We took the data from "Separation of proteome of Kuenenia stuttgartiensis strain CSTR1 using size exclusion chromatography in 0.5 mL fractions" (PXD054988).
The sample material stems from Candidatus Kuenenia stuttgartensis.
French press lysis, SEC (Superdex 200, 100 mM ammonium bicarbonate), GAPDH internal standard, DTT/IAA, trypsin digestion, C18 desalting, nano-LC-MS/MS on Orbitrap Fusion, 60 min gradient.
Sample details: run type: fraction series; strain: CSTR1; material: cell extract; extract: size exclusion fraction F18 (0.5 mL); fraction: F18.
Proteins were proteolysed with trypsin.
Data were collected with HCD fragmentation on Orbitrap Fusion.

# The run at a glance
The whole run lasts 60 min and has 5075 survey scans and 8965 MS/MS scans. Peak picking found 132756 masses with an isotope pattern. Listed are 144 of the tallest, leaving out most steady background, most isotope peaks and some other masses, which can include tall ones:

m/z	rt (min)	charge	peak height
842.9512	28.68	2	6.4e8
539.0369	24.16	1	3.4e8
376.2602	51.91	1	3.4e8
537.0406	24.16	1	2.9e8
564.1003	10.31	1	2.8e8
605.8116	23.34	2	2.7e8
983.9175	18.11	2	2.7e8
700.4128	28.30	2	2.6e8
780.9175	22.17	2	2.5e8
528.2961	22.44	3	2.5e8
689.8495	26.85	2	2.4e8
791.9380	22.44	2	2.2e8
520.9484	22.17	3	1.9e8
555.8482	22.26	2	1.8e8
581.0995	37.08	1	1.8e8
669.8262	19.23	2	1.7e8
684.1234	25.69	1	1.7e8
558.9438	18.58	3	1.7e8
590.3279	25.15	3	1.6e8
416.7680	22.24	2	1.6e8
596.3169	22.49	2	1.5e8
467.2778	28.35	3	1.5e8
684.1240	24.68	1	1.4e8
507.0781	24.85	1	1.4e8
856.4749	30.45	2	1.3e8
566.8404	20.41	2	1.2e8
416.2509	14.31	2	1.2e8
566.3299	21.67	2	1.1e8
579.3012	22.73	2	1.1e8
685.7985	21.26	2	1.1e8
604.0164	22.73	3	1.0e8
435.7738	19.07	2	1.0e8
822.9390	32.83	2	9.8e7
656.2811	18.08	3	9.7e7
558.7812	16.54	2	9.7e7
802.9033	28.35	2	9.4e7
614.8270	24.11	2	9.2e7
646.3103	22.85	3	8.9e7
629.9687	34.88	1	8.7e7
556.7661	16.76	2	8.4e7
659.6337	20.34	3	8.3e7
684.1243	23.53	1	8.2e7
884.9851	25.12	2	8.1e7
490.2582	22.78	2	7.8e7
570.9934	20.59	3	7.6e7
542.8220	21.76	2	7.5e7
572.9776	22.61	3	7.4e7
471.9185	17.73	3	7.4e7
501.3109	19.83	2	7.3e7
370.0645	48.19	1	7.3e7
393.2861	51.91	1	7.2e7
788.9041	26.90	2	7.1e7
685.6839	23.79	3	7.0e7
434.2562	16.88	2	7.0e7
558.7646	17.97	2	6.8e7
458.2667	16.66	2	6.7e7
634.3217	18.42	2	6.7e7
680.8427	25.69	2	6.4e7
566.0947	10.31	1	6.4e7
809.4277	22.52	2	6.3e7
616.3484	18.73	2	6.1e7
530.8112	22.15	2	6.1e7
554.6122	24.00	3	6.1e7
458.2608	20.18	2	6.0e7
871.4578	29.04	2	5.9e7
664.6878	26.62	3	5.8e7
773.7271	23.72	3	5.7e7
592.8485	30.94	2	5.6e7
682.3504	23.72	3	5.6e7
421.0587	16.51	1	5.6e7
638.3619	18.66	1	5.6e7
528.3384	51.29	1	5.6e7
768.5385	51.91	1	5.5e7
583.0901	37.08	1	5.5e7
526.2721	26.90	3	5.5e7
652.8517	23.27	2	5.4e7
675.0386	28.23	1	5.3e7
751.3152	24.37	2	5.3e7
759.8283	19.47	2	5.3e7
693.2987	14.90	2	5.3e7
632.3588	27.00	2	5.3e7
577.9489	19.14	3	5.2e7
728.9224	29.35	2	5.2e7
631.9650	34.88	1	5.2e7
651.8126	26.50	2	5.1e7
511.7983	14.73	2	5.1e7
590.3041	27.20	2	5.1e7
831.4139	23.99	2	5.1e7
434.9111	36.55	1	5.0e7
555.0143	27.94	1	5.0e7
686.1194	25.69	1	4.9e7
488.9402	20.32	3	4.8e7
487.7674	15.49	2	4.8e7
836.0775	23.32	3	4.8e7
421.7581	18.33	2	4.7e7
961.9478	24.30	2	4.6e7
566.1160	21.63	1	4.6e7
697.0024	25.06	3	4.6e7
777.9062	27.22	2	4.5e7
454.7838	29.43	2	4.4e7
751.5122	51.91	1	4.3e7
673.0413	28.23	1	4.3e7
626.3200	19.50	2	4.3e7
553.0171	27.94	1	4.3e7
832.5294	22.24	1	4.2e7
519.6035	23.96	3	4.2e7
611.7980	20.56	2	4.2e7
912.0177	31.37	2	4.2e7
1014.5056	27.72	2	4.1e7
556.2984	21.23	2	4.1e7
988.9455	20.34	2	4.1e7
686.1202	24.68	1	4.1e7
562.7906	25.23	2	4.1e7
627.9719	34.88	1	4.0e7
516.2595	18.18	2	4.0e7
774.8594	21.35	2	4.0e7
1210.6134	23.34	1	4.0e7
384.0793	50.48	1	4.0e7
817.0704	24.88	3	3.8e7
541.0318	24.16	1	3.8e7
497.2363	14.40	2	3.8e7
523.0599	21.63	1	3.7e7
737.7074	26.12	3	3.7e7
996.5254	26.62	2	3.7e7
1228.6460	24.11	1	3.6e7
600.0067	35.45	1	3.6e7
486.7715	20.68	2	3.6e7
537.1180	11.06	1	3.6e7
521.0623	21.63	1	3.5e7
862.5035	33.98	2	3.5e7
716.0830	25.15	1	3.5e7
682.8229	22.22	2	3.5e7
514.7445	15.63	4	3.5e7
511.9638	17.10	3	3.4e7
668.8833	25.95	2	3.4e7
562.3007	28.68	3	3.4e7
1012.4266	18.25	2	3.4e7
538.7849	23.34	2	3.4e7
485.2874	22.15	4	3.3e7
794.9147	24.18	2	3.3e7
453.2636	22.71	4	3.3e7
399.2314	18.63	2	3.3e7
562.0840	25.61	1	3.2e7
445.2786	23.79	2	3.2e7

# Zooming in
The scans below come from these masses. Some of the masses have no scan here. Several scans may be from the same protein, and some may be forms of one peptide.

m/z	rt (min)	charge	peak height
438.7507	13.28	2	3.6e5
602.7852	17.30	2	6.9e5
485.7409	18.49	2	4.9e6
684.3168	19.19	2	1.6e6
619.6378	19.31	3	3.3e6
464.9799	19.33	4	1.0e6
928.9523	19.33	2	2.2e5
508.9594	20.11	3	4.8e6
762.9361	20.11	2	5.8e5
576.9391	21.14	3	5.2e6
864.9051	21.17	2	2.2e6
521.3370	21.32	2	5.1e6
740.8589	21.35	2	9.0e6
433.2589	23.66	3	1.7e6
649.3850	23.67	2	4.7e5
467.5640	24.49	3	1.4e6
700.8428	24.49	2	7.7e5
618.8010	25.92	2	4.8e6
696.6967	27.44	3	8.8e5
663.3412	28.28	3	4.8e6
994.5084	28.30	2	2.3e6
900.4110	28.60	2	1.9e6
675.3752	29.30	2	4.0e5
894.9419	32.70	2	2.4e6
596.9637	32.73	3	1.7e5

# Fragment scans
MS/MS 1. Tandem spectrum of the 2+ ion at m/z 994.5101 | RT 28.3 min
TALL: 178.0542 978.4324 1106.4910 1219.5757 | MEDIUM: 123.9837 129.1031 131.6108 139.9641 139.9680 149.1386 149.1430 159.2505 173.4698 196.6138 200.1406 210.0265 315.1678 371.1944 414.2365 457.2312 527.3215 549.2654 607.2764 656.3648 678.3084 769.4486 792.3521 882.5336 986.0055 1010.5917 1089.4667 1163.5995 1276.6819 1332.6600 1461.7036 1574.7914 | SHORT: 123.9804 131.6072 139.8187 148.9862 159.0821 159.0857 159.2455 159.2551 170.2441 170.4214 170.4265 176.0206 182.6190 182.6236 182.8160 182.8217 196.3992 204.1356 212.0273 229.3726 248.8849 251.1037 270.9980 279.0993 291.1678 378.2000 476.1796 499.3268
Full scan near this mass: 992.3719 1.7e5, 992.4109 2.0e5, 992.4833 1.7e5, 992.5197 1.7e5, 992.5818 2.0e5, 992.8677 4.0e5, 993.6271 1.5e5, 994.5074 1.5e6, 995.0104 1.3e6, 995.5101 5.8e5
Peak labels: y2 +GK = 204.14; y3 +S = 291.17; y4 +S = 378.20; y6 +GN = 549.27; y7 +E = 678.31; y8 +N = 792.35; y9 +W = 978.43; y10 +Q = 1106.49; y11 +L = 1219.58; y12 +L = 1332.66; y13 +E = 1461.70; y14 +L = 1574.79; b2 +AK = 200.14; b3 +D = 315.17; b4 +V = 414.24; b5 +L = 527.32; b6 +E = 656.36; b7 +L = 769.45; b8 +L = 882.53; b9 +Q = 1010.59; y1-H2O = 129.10; y10-NH3 = 1089.47; a5 = 499.33; precursor-NH3++ = 986.01; DVLE internal = 457.23
Interpretation: AKDVLELLQWNEGNSSGK
Posterior probability: 99%
Could also be: nothing close
Source protein: Pre-heme d1 synthase (moaA, Q1Q045, Kuenenia stuttgartiensis)

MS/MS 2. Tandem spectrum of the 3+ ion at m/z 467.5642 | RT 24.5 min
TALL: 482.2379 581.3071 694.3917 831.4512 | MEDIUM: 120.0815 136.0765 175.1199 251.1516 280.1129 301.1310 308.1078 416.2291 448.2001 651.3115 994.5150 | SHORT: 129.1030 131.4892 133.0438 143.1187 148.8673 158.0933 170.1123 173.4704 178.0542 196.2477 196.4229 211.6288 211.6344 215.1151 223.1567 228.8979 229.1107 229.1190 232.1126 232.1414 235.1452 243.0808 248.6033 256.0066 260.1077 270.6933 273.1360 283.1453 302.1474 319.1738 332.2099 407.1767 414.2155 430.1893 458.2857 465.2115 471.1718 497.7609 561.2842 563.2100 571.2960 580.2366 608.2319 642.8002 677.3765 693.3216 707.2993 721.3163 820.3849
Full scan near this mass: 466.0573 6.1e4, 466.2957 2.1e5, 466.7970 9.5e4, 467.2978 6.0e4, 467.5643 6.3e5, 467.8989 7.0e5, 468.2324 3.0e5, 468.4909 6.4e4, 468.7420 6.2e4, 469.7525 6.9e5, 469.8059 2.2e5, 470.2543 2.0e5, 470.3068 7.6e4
Peak labels: y1 +R = 175.12; y2 +G = 232.14; y3 +S = 319.17; y4 +Y = 482.24; y5 +V = 581.31; y6 +L = 694.39; y7 +H = 831.45; y7++ = 416.23; y8 +Y = 994.52; y8++ = 497.76; y9++ +F = 571.30; y10++ +C(cam) = 651.31; b2 +VC(cam) = 260.11; b3 +F = 407.18; b5 +YH = 707.30; b6 +L = 820.38; y1-NH3 = 158.09; y2-NH3 = 215.12; y3-NH3 = 302.15; y4-NH3 = 465.21; y10-NH3++ = 642.80; a2 = 232.11; HL-CO internal = 223.16; HL internal = 251.15; YH-CO internal = 273.14; C(cam)F-CO internal = 280.11; YH internal = 301.13; C(cam)F internal = 308.11; YHL internal = 414.22; FYH internal = 448.20; C(cam)FY internal = 471.17; FYHL internal = 561.28; C(cam)FYH internal = 608.23; imm(F) = 120.08; imm(C(cam)) = 133.04; imm(Y) = 136.08
Interpretation: VC(cam)FYHLVYSGR
Posterior probability: 99%
Could also be: nothing close
Source protein: Pre-heme d1 synthase (moaA, Q1Q045, Kuenenia stuttgartiensis)

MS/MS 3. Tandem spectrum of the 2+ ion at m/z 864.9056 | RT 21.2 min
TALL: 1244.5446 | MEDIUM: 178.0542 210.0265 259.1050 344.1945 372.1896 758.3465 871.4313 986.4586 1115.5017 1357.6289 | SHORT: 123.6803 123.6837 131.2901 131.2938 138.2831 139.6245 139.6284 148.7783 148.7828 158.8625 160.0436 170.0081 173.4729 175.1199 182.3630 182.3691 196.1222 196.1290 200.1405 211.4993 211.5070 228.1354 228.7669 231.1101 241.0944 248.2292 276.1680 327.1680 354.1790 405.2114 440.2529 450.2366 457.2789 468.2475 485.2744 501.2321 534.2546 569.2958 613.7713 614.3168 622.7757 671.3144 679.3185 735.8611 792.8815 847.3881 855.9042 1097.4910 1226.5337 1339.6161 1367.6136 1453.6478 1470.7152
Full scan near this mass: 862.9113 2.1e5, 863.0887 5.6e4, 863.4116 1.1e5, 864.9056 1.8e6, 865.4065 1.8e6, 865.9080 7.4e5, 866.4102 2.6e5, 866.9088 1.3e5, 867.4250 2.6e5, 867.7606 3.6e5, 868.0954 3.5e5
Peak labels: y1 +R = 175.12; y2 +T = 276.17; y3 +E = 405.21; y4 +E = 534.25; y5 +H = 671.31; y6 +S = 758.35; y7 +L = 871.43; y8 +D = 986.46; y9 +E = 1115.50; y10 +E = 1244.54; y10++ = 622.78; y11 +I = 1357.63; y11++ = 679.32; y12 +L = 1470.72; y12++ = 735.86; y13++ +N = 792.88; b3 +GSN = 259.11; b4 +L = 372.19; b5 +I = 485.27; b6 +E = 614.32; b13 = 1453.65; y9-H2O = 1097.49; y10-H2O = 1226.53; y10-H2O++ = 613.77; y11-H2O = 1339.62; b3-H2O = 241.09; b4-H2O = 354.18; b5-NH3 = 468.25; a3 = 231.11; a4 = 344.19; a5 = 457.28; precursor-H2O++ = 855.90; NL-CO internal = 200.14; NL internal = 228.14
Interpretation: GSNLIEEDLSHEETR
Posterior probability: 99%
Could also be: nothing close
Source protein: Pre-heme d1 synthase (moaA, Q1Q045, Kuenenia stuttgartiensis)

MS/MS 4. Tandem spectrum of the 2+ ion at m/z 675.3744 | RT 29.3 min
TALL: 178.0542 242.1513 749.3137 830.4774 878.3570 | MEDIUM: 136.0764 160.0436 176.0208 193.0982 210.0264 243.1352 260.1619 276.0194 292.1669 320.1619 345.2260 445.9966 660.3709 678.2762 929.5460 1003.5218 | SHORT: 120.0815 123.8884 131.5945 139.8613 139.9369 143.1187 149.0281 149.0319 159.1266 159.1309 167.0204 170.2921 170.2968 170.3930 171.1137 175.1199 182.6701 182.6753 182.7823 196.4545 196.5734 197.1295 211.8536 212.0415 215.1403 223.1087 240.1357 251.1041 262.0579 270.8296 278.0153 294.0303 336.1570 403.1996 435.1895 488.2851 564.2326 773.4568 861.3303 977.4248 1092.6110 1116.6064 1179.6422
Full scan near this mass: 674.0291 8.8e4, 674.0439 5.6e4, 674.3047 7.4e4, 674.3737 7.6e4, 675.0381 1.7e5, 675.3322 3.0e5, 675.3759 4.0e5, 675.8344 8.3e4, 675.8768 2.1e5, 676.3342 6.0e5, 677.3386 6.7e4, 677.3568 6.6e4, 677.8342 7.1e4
Peak labels: y1 +R = 175.12; y3 +GL = 345.23; y6 +SLD = 660.37; y7 +I = 773.46; y8 +G = 830.48; y9 +V = 929.55; y10 +Y = 1092.61; y11 +S = 1179.64; b2 +GL = 171.11; b3-H2O = 240.14; b4-H2O = 403.20; a2 = 143.12; YVG internal = 320.16; imm(Y) = 136.08
Interpretation: GLSYVGISLDGLR
Posterior probability: 99%
Could also be: nothing close
Source protein: Pre-heme d1 synthase (moaA, Q1Q045, Kuenenia stuttgartiensis)

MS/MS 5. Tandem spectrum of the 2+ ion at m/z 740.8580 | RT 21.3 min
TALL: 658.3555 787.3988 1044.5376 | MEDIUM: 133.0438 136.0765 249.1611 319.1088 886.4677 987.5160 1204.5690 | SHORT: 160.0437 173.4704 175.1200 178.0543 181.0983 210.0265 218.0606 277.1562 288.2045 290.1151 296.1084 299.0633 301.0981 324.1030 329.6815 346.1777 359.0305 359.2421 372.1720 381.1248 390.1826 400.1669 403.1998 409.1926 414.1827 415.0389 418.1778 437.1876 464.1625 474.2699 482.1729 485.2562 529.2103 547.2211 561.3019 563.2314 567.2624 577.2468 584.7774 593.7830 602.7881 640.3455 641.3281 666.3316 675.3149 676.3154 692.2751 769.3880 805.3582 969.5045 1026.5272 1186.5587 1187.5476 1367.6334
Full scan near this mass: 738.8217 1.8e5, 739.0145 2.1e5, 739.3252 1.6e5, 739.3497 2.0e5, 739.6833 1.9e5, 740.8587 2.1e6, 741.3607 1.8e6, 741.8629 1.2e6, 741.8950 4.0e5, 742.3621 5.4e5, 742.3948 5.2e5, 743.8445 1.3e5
Peak labels: y1 +R = 175.12; y2 +L = 288.20; y3 +A = 359.24; y4 +D = 474.27; y5 +S = 561.30; y6 +P = 658.36; y6++ = 329.68; y7 +E = 787.40; y8 +V = 886.47; y9 +T = 987.52; y10 +G = 1044.54; y11 +C(cam) = 1204.57; y11++ = 602.79; y12 +Y = 1367.63; b2 +LY = 277.16; b3 +C(cam) = 437.19; y6-H2O = 640.35; y6-NH3 = 641.33; y7-H2O = 769.39; y9-H2O = 969.50; y9-H2O++ = 485.26; y10-H2O = 1026.53; y11-H2O = 1186.56; y11-NH3 = 1187.55; y11-H2O++ = 593.78; y12-H2O++ = 675.31; b5-H2O = 577.25; b6-H2O = 676.32; b7-H2O = 805.36; a2 = 249.16; a3 = 409.19; C(cam)G internal = 218.06; YC(cam)-CO internal = 296.11; C(cam)GT-H2O internal = 301.10; C(cam)GT internal = 319.11; YC(cam) internal = 324.10; YC(cam)G internal = 381.12; C(cam)GTV internal = 418.18; YC(cam)GT internal = 482.17; imm(C(cam)) = 133.04; imm(Y) = 136.08
Interpretation: LYC(cam)GTVEPSDALR
Posterior probability: 99%
Could also be: nothing close
Source protein: Pre-heme d1 synthase (moaA, Q1Q045, Kuenenia stuttgartiensis)

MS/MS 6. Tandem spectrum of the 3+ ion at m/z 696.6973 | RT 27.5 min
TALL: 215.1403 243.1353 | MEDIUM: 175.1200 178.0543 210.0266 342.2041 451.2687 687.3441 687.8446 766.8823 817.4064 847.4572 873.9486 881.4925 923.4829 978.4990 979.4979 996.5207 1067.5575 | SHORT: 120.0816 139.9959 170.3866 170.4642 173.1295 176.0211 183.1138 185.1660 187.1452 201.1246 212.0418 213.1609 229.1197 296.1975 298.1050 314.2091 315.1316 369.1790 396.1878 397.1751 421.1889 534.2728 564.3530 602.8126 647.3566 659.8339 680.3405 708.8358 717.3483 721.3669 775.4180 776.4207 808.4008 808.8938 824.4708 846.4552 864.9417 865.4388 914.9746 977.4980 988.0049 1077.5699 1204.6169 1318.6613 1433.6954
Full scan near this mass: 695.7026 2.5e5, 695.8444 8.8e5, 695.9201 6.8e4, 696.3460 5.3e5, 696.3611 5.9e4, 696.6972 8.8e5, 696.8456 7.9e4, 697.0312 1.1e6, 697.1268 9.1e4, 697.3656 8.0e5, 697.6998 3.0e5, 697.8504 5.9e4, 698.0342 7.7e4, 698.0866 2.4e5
Peak labels: y1 +R = 175.12; y3 +YL = 451.27; y4 +I = 564.35; y6 +PY = 824.47; y7 +G = 881.49; y8 +D = 996.52; y9 +A = 1067.56; y10 +H = 1204.62; y10++ = 602.81; y11 +N = 1318.66; y11++ = 659.83; y12 +D = 1433.70; y12++ = 717.35; y13++ +V = 766.88; y14++ +T = 817.41; y15++ +L = 873.95; y16++ +V = 923.48; y17++ +E = 988.00; b2 +IE = 243.14; b3 +V = 342.20; y8-NH3 = 979.50; y12-NH3++ = 708.84; y14-H2O++ = 808.40; y14-NH3++ = 808.89; y15-H2O++ = 864.94; y15-NH3++ = 865.44; y16-NH3++ = 914.97; a2 = 215.14; a3 = 314.21; TV-CO internal = 173.13; TV-H2O internal = 183.11; VL-CO internal = 185.17; TV internal = 201.12; VL internal = 213.16; EV internal = 229.12
Interpretation: IEVLTVDNHADGPYIYLR
Posterior probability: 99%
Could also be: nothing close
Source protein: Pre-heme d1 synthase (moaA, Q1Q045, Kuenenia stuttgartiensis)

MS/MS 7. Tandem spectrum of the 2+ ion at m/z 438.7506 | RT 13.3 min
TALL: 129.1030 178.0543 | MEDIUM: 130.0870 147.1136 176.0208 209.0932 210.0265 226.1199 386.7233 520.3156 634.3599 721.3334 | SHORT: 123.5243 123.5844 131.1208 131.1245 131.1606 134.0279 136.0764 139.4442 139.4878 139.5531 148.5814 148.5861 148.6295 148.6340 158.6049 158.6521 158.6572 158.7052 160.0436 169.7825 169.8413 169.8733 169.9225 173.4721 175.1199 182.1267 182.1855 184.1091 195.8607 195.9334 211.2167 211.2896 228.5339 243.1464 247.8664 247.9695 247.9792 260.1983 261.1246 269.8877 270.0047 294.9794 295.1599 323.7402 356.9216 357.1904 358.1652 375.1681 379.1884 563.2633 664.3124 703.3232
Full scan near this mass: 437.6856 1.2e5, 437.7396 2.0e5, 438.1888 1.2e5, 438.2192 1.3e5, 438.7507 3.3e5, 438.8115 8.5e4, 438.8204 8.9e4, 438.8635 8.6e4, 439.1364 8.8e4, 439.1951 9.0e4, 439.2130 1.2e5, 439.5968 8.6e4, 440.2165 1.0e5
Peak labels: y1 +K = 147.11; y2 +I = 260.20; y4 +PY = 520.32; y5 +N = 634.36; b2 +NK = 243.15; b3 +N = 357.19; y1-H2O = 129.10; y1-NH3 = 130.09; b2-NH3 = 226.12; imm(Y) = 136.08
Interpretation: NKNPYIK
Posterior probability: 90%
Could also be: nothing close
Source protein: Pre-heme d1 synthase (moaA, Q1Q045, Kuenenia stuttgartiensis)

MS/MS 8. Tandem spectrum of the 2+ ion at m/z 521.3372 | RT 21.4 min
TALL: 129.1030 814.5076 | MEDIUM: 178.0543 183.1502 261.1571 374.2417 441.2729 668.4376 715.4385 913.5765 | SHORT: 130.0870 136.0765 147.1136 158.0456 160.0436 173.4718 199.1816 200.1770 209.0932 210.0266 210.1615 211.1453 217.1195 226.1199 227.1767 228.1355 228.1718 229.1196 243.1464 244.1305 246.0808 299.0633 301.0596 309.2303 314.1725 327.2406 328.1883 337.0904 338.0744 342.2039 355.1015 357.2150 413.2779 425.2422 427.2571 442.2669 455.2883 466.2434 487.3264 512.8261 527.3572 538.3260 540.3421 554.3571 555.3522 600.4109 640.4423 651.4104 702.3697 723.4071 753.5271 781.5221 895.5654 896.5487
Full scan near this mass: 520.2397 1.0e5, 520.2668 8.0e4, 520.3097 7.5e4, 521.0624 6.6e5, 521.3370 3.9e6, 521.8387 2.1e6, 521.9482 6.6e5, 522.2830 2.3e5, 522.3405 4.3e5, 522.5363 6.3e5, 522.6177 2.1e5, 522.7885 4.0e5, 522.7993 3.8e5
Peak labels: y1 +K = 147.11; y2 +N = 261.16; y3 +I = 374.24; y4 +I = 487.33; y5 +L = 600.41; y6 +D = 715.44; y7 +V = 814.51; y8 +V = 913.58; b2 +KV = 228.17; b3 +V = 327.24; b4 +D = 442.27; b5 +L = 555.35; b6 +I = 668.44; b7 +I = 781.52; b8 +N = 895.57; y1-H2O = 129.10; y1-NH3 = 130.09; y2-H2O = 243.15; y2-NH3 = 244.13; y3-NH3 = 357.22; y8-NH3 = 896.55; b2-H2O = 210.16; b2-NH3 = 211.15; b3-H2O = 309.23; b4-NH3 = 425.24; b5-NH3 = 538.33; b6-NH3 = 651.41; a2 = 200.18; a5 = 527.36; a6 = 640.44; a7 = 753.53; precursor-NH3++ = 512.83; LI-CO internal = 199.18; LI internal = 227.18; IN internal = 228.14; DL internal = 229.12; VVD internal = 314.17; VDL internal = 328.19; DLI internal = 342.20; VVDL internal = 427.26; VDLI internal = 441.27; DLII internal = 455.29
Interpretation: KVVDLIINK
Posterior probability: 99%
Could also be: nothing close
Source protein: Pre-heme d1 synthase (moaA, Q1Q045, Kuenenia stuttgartiensis)

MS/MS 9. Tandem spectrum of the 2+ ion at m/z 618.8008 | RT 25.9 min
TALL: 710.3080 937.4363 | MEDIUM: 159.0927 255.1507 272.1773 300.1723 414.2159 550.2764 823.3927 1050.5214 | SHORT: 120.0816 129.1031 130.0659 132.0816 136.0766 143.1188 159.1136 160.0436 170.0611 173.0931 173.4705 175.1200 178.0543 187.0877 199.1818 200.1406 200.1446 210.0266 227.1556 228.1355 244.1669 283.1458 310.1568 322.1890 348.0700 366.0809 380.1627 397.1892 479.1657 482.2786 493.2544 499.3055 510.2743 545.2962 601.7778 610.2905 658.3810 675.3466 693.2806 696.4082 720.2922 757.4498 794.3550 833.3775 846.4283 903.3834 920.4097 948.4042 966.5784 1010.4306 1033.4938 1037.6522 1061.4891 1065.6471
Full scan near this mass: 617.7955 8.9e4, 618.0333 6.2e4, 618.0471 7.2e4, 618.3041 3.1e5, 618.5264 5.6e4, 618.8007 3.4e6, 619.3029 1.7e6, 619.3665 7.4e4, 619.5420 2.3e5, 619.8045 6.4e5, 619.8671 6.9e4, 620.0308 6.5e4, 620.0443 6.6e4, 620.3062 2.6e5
Peak labels: y1 +R = 175.12; y2 +F = 322.19; y4 +GN = 493.25; y5 +G = 550.28; y6 +C(cam) = 710.31; y7 +I = 823.39; y8 +N = 937.44; y9 +L = 1050.52; b2 +WL = 300.17; b3 +N = 414.22; y6-NH3 = 693.28; y8-NH3 = 920.41; y9-NH3 = 1033.49; b3-NH3 = 397.19; b4-NH3 = 510.27; a2 = 272.18; precursor-NH3++ = 610.29; LN-CO internal = 200.14; LN internal = 228.14; imm(F) = 120.08; imm(W) = 159.09
Interpretation: WLNIC(cam)GGNFR
Posterior probability: 99%
Could also be: nothing close
Source protein: Pre-heme d1 synthase (moaA, Q1Q045, Kuenenia stuttgartiensis)

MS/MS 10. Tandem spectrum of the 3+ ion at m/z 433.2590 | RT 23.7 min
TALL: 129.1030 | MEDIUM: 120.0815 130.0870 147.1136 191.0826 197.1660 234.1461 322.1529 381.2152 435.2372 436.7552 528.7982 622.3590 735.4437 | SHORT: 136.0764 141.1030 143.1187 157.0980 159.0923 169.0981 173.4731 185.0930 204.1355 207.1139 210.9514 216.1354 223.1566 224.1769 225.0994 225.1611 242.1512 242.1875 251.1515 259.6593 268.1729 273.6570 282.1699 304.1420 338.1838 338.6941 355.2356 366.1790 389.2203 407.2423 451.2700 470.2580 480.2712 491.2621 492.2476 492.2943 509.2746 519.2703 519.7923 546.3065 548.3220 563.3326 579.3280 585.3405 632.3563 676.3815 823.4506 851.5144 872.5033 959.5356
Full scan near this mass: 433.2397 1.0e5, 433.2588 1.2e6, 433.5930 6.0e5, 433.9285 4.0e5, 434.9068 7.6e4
Peak labels: y1 +K = 147.11; y2 +S = 234.15; y3 +F = 381.22; y4 +Q = 509.27; y5 +L = 622.36; y6 +L = 735.44; y7 +H = 872.50; y7++ = 436.76; y8 +S = 959.54; y8++ = 480.27; y9++ +P = 528.80; y10++ +L = 585.34; b2 +KL = 242.19; b5 +PSH = 563.33; b5++ = 282.17; y1-H2O = 129.10; y1-NH3 = 130.09; y2-H2O = 216.14; y4-H2O = 491.26; y4-NH3 = 492.25; y9-H2O++ = 519.79; b2-H2O = 224.18; b2-NH3 = 225.16; b5-NH3 = 546.31; b5-NH3++ = 273.66; PS-CO internal = 157.10; PS internal = 185.09; HL-CO internal = 223.16; SH internal = 225.10; LQ internal = 242.15; HL internal = 251.15; PSH-H2O internal = 304.14; PSH internal = 322.15; SHL internal = 338.18; LLQ internal = 355.24; LQF internal = 389.22; LPSH internal = 435.24; SHLL internal = 451.27; HLLQ internal = 492.29; PSHLL internal = 548.32; PSHLLQ internal = 676.38; imm(F) = 120.08
Interpretation: KLPSHLLQFSK
Posterior probability: 99%
Could also be: nothing close
Source protein: Pre-heme d1 synthase (moaA, Q1Q045, Kuenenia stuttgartiensis)

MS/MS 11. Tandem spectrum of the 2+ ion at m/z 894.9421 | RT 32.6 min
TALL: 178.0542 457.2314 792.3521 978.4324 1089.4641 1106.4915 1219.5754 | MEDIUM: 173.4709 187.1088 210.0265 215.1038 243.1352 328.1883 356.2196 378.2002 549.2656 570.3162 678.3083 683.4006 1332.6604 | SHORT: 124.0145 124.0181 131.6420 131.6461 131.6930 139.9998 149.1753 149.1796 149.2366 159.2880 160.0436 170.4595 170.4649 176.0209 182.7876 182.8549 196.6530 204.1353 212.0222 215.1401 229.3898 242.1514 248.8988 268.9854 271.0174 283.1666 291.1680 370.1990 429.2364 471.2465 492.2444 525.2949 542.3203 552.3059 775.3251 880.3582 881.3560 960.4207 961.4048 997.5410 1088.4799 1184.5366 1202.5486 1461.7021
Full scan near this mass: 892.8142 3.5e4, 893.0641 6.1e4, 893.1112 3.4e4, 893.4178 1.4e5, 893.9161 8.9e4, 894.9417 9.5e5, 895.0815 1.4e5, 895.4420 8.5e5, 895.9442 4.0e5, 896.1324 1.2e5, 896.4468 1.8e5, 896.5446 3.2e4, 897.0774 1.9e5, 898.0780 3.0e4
Against scan 1, this peptide measures about 199.14 Da lighter. Shared peaks include that scan's y6, y7, y8, y9, y10, y11, y12 and y13. Shifted by that mass: that scan's b4 to 215.10 (b2 here), b5 to 328.19 (b3 here), b6 to 457.23 (b4 here), b7 to 570.32 (b5 here), b8 to 683.40 (b6 here).
Peak labels: y2 +GK = 204.14; y3 +S = 291.17; y4 +S = 378.20; y5 +N = 492.24; y6 +G = 549.27; y7 +E = 678.31; y8 +N = 792.35; y9 +W = 978.43; y10 +Q = 1106.49; y11 +L = 1219.58; y12 +L = 1332.66; y13 +E = 1461.70; b2 +DV = 215.10; b3 +L = 328.19; b4 +E = 457.23; b5 +L = 570.32; b6 +L = 683.40; b8 +QW = 997.54; y8-NH3 = 775.33; y9-H2O = 960.42; y9-NH3 = 961.40; y10-H2O = 1088.48; y10-NH3 = 1089.46; y11-NH3 = 1202.55; b5-H2O = 552.31; a2 = 187.11; a4 = 429.24; a5 = 542.32; LE-CO internal = 215.14; LQ internal = 242.15; LE internal = 243.14; LEL internal = 356.22
Interpretation: DVLELLQWNEGNSSGK
Posterior probability: 99%
Could also be: nothing close
Source protein: Pre-heme d1 synthase (moaA, Q1Q045, Kuenenia stuttgartiensis)

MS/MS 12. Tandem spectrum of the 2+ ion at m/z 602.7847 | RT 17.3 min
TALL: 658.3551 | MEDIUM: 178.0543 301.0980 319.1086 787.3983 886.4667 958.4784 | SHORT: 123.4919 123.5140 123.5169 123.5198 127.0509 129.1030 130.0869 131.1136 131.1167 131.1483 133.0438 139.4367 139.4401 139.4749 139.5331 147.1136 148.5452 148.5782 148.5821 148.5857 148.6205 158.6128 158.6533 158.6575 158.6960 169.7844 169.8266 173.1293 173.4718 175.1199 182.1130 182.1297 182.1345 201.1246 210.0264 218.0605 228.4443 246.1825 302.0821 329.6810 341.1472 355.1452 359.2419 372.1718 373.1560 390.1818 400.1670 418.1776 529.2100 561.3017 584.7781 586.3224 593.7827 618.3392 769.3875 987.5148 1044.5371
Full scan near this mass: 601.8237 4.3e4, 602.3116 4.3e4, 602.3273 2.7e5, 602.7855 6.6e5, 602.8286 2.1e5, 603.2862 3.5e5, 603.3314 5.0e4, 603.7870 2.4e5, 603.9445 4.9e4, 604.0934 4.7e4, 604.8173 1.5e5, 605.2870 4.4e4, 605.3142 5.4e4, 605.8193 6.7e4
Relative to scan 5, this peptide measures about 276.15 Da lighter. The peaks in common include scan 5's y3, y5, y6, y6++, y7, y8, y9 and y10.
Peak labels: y1 +R = 175.12; y3 +AL = 359.24; y5 +SD = 561.30; y6 +P = 658.36; y6++ = 329.68; y7 +E = 787.40; y8 +V = 886.47; y9 +T = 987.51; y10 +G = 1044.54; b2 +C(cam)G = 218.06; b3 +T = 319.11; b4 +V = 418.18; y7-H2O = 769.39; b3-H2O = 301.10; b4-H2O = 400.17; b5-H2O = 529.21; a1 = 133.04; a4 = 390.18; precursor-H2O++ = 593.78; TV-CO internal = 173.13; TV internal = 201.12
Interpretation: C(cam)GTVEPSDALR
Posterior probability: 99%
Could also be: nothing close
Source protein: Pre-heme d1 synthase (moaA, Q1Q045, Kuenenia stuttgartiensis)

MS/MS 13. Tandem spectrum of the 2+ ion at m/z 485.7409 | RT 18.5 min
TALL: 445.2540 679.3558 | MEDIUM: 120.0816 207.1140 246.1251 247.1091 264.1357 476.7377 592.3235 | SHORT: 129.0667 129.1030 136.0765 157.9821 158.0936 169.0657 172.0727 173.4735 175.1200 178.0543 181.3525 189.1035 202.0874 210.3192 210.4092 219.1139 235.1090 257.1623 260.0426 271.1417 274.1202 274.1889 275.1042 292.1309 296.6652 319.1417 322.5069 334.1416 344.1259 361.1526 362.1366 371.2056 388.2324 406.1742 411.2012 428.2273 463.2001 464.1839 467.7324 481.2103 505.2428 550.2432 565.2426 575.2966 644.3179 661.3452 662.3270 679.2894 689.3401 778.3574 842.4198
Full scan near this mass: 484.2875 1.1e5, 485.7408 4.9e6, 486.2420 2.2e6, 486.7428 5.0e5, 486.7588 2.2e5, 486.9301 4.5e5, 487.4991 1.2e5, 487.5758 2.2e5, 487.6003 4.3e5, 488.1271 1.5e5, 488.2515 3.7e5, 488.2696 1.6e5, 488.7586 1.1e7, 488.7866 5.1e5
Peak labels: y1 +R = 175.12; y2 +V = 274.19; y3 +N = 388.23; y4 +G = 445.25; y5 +F = 592.32; y5++ = 296.67; y6 +S = 679.36; y7 +Y = 842.42; b2 +QY = 292.13; y1-NH3 = 158.09; y2-NH3 = 257.16; y3-NH3 = 371.21; y4-NH3 = 428.23; y5-NH3 = 575.30; y6-H2O = 661.35; y6-NH3 = 662.33; b2-H2O = 274.12; b2-NH3 = 275.10; b3-H2O = 361.15; b3-NH3 = 362.14; b5-H2O = 565.24; b6-H2O = 679.29; b7-H2O = 778.36; a2 = 264.14; precursor-H2O++ = 476.74; GN internal = 172.07; SF-CO internal = 207.11; SF internal = 235.11; GNV internal = 271.14; FGN internal = 319.14; SFGN internal = 406.17; imm(F) = 120.08; imm(Y) = 136.08
Interpretation: QYSFGNVR
Posterior probability: 99%
Could also be: nothing close
Source protein: Pre-heme d1 synthase (moaA, Q1Q045, Kuenenia stuttgartiensis)

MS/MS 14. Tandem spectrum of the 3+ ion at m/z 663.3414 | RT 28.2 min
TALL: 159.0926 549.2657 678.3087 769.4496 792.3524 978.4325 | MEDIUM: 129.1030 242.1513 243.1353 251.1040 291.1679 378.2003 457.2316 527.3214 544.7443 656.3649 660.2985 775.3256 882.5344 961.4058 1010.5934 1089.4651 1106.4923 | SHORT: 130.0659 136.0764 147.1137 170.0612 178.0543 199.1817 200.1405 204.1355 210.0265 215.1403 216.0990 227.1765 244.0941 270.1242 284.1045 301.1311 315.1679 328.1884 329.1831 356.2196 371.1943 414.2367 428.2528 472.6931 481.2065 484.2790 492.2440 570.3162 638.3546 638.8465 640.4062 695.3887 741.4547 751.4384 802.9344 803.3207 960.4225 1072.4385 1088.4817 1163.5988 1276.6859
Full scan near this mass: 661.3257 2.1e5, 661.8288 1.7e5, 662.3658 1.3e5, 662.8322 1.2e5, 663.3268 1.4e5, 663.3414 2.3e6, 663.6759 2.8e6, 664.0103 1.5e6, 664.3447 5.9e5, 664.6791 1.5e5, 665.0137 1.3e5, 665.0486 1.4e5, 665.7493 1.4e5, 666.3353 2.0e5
The same neutral mass as scan 1, at another charge and at about the same time. The peaks in common include that scan's y2, y3, y4, y6, y7, y8, y9 and y10.
Peak labels: y1 +K = 147.11; y2 +G = 204.14; y3 +S = 291.17; y4 +S = 378.20; y5 +N = 492.24; y6 +G = 549.27; y7 +E = 678.31; y8 +N = 792.35; y9 +W = 978.43; y10 +Q = 1106.49; b2 +AK = 200.14; b3 +D = 315.17; b4 +V = 414.24; b5 +L = 527.32; b6 +E = 656.36; b7 +L = 769.45; b8 +L = 882.53; b9 +Q = 1010.59; y1-H2O = 129.10; y7-H2O = 660.30; y8-NH3 = 775.33; y9-H2O = 960.42; y9-NH3 = 961.41; y9-NH3++ = 481.21; y10-H2O = 1088.48; y10-NH3 = 1089.47; y10-H2O++ = 544.74; b6-H2O = 638.35; b7-H2O = 751.44; a7 = 741.45; LL-CO internal = 199.18; LE-CO internal = 215.14; NE-CO internal = 216.10; LL internal = 227.18; LQ internal = 242.15; LE internal = 243.14; NE internal = 244.09; WN internal = 301.13; DVL internal = 328.19; LEL internal = 356.22; DVLE internal = 457.23; ELLQ internal = 484.28; imm(W) = 159.09
Interpretation: AKDVLELLQWNEGNSSGK
Posterior probability: 99%
Could also be: nothing close
Source protein: Pre-heme d1 synthase (moaA, Q1Q045, Kuenenia stuttgartiensis)

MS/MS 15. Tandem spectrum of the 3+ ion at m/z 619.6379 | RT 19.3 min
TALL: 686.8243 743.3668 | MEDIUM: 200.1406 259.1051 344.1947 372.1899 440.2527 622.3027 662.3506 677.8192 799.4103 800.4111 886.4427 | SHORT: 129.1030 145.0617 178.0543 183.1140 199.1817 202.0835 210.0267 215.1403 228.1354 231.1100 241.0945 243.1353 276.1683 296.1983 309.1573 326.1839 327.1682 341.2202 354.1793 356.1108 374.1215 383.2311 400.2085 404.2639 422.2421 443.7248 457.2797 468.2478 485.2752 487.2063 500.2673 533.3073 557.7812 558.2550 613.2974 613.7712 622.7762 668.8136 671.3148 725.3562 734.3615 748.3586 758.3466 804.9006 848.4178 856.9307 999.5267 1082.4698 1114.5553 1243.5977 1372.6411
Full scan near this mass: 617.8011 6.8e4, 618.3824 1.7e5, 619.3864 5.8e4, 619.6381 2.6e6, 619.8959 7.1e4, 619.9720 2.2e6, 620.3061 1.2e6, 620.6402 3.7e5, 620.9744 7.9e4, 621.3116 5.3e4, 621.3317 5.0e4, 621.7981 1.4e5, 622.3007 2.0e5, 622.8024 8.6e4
Relative to scan 3, this peptide measures about 128.10 Da heavier. Shared peaks include scan 3's b3, b4 and b5. Moved by the same mass: that scan's y2 to 404.26 (y3 here), y3 to 533.31 (y4 here), y4 to 662.35 (y5 here), y5 to 799.41 (y6 here), y6 to 886.44 (y7 here).
Peak labels: y3 +TRK = 404.26; y4 +E = 533.31; y5 +E = 662.35; y6 +H = 799.41; y6++ = 400.21; y7 +S = 886.44; y7++ = 443.72; y8 +L = 999.53; y8++ = 500.27; y9 +D = 1114.56; y9++ = 557.78; y10 +E = 1243.60; y10++ = 622.30; y11 +E = 1372.64; y11++ = 686.82; y14++ +NLI = 856.93; b2 +GS = 145.06; b3 +N = 259.11; b4 +L = 372.19; b5 +I = 485.28; b7 +EE = 743.37; y1-H2O = 129.10; y10-H2O++ = 613.30; y11-H2O++ = 677.82; y12-H2O++ = 734.36; y14-NH3++ = 848.42; b3-H2O = 241.09; b4-H2O = 354.18; b5-NH3 = 468.25; b7-H2O = 725.36; a3 = 231.11; a4 = 344.19; a5 = 457.28; NL-CO internal = 200.14; SN internal = 202.08; IE-CO internal = 215.14; NL internal = 228.14; IE internal = 243.14; NLI internal = 341.22; EED-H2O internal = 356.11; EED internal = 374.12; IEED internal = 487.21
Interpretation: GSNLIEEDLSHEETRK
Posterior probability: 99%
Could also be: nothing close
Source protein: Pre-heme d1 synthase (moaA, Q1Q045, Kuenenia stuttgartiensis)

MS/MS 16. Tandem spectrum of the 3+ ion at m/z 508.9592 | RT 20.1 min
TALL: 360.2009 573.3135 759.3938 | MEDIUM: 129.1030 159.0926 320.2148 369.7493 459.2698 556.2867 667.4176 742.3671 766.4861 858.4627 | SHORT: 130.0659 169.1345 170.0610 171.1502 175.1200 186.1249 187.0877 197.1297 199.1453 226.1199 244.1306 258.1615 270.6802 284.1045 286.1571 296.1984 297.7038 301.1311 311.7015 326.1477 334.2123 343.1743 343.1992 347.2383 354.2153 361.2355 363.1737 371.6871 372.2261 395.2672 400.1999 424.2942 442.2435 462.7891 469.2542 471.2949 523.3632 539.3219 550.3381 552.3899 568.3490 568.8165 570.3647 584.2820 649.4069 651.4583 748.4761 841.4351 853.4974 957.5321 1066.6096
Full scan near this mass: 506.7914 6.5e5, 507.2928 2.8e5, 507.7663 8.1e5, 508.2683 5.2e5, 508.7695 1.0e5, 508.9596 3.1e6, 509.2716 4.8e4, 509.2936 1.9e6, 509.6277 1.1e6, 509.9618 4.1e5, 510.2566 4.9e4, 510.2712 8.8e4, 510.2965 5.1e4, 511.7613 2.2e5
Peak labels: y1 +R = 175.12; y3 +GQ = 360.20; y4 +V = 459.27; y5 +N = 573.31; y6 +W = 759.39; y7 +V = 858.46; y8 +V = 957.53; b2 +DK = 244.13; b3 +K = 372.23; b5 +PV = 568.35; b6 +V = 667.42; b6++ = 334.21; b7 +V = 766.49; b9 +WN = 1066.61; y3-NH3 = 343.17; y4-NH3 = 442.24; y5-NH3 = 556.29; y6-NH3 = 742.37; y6-NH3++ = 371.69; y7-NH3 = 841.44; y10-NH3++ = 568.82; b2-H2O = 226.12; b3-H2O = 354.22; b5-H2O = 550.34; b6-H2O = 649.41; b7-H2O = 748.48; PV-CO internal = 169.13; VV-CO internal = 171.15; PV internal = 197.13; VV internal = 199.15; VW-CO internal = 258.16; VW internal = 286.16; PVV internal = 296.20; WN internal = 301.13; PVVV internal = 395.27; VWN internal = 400.20; KPVV internal = 424.29; imm(W) = 159.09
Interpretation: DKKPVVVWNVGQR
Posterior probability: 98%
Could also be: nothing close
Source protein: Pre-heme d1 synthase (moaA, Q1Q045, Kuenenia stuttgartiensis)

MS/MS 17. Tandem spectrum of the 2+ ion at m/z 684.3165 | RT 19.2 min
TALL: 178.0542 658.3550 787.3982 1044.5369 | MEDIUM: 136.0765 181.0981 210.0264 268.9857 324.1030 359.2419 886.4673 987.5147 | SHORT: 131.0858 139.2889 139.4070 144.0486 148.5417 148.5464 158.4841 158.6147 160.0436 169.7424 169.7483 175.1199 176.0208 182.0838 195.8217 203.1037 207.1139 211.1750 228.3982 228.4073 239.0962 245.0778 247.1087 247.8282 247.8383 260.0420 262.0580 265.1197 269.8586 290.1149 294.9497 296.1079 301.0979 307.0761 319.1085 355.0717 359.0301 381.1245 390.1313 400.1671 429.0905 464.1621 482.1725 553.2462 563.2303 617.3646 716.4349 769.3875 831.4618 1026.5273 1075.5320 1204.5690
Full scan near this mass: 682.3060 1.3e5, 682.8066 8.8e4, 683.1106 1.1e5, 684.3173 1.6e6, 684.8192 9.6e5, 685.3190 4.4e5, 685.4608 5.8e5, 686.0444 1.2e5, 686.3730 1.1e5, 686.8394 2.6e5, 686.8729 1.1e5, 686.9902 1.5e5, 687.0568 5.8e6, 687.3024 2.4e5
Compared with scan 5, the neutral mass is about 113.08 Da lighter. Recurring here: that scan's y1, y3, y6, y7, y8, y9, y10 and y11. Shifted by that mass: that scan's b3 to 324.10 (b2 here).
Peak labels: y1 +R = 175.12; y3 +AL = 359.24; y6 +PSD = 658.36; y7 +E = 787.40; y8 +V = 886.47; y9 +T = 987.51; y10 +G = 1044.54; y11 +C(cam) = 1204.57; b2 +YC(cam) = 324.10; b3 +G = 381.12; b4 +T = 482.17; y7-H2O = 769.39; y10-H2O = 1026.53; b4-H2O = 464.16; b5-H2O = 563.23; a2 = 296.11; C(cam)GT-H2O internal = 301.10; C(cam)GT internal = 319.11; imm(Y) = 136.08
Interpretation: YC(cam)GTVEPSDALR
Posterior probability: 99%
Could also be: nothing close
Source protein: Pre-heme d1 synthase (moaA, Q1Q045, Kuenenia stuttgartiensis)

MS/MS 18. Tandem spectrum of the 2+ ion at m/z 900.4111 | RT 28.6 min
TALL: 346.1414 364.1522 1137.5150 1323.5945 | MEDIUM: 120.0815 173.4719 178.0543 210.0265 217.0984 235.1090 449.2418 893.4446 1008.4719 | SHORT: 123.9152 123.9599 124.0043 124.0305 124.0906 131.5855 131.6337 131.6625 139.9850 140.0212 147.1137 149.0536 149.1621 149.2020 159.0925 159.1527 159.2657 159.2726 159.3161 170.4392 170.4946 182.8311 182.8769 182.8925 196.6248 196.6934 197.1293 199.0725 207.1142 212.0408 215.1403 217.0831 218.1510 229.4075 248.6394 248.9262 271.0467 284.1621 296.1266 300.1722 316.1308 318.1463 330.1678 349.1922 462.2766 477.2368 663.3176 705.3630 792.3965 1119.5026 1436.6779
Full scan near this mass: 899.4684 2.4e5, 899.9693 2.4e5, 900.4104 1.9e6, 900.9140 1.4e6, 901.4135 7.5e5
Peak labels: y1 +K = 147.11; y2 +A = 218.15; y3 +M = 349.19; y4 +L = 462.28; y6 +NE = 705.36; y7 +S = 792.40; y8 +T = 893.44; y9 +D = 1008.47; y10 +E = 1137.52; y11 +W = 1323.59; y12 +I = 1436.68; b2 +FS = 235.11; b3 +E = 364.15; b4 +I = 477.24; b5 +W = 663.32; y10-H2O = 1119.50; b2-H2O = 217.10; b3-H2O = 346.14; a2 = 207.11; a4 = 449.24; SE-H2O internal = 199.07; SE internal = 217.08; IW internal = 300.17; WE internal = 316.13; SEI internal = 330.17; imm(F) = 120.08; imm(W) = 159.09
Interpretation: FSEIWEDTSNELMAK
Posterior probability: 99%
Could also be: nothing close
Source protein: Pre-heme d1 synthase (moaA, Q1Q045, Kuenenia stuttgartiensis)

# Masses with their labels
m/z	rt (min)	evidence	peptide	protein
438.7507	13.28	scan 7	NKNPYIK	moaA
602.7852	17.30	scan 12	C(cam)GTVEPSDALR	moaA
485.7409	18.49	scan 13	QYSFGNVR	moaA
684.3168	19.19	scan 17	YC(cam)GTVEPSDALR	moaA
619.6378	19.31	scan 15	GSNLIEEDLSHEETRK	moaA
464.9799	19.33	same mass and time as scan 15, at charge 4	GSNLIEEDLSHEETRK	moaA
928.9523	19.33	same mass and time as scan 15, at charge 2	GSNLIEEDLSHEETRK	moaA
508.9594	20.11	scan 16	DKKPVVVWNVGQR	moaA
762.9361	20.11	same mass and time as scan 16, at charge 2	DKKPVVVWNVGQR	moaA
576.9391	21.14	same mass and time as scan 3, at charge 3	GSNLIEEDLSHEETR	moaA
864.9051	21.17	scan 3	GSNLIEEDLSHEETR	moaA
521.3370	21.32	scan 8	KVVDLIINK	moaA
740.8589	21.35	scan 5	LYC(cam)GTVEPSDALR	moaA
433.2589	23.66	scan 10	KLPSHLLQFSK	moaA
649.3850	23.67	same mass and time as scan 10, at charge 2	KLPSHLLQFSK	moaA
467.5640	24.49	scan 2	VC(cam)FYHLVYSGR	moaA
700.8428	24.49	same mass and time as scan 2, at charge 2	VC(cam)FYHLVYSGR	moaA
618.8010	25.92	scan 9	WLNIC(cam)GGNFR	moaA
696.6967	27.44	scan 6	IEVLTVDNHADGPYIYLR	moaA
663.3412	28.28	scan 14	AKDVLELLQWNEGNSSGK	moaA
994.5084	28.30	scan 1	AKDVLELLQWNEGNSSGK	moaA
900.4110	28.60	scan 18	FSEIWEDTSNELMAK	moaA
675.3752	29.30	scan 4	GLSYVGISLDGLR	moaA
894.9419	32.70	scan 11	DVLELLQWNEGNSSGK	moaA
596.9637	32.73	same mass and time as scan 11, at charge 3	DVLELLQWNEGNSSGK	moaA

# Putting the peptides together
- Scans 1, 2, 3, 4, 5, 6, 7, 8, 9, 10, 11, 12, 13, 14, 15, 16, 17 and 18: 17 peptides of Pre-heme d1 synthase (moaA, Q1Q045, Kuenenia stuttgartiensis). These scans cover residues 7-19, 26-49, 138-150, 209-243, 254-271, 280-297, 316-323, 327-341, 344-350 and 358-367 of its 408 residues.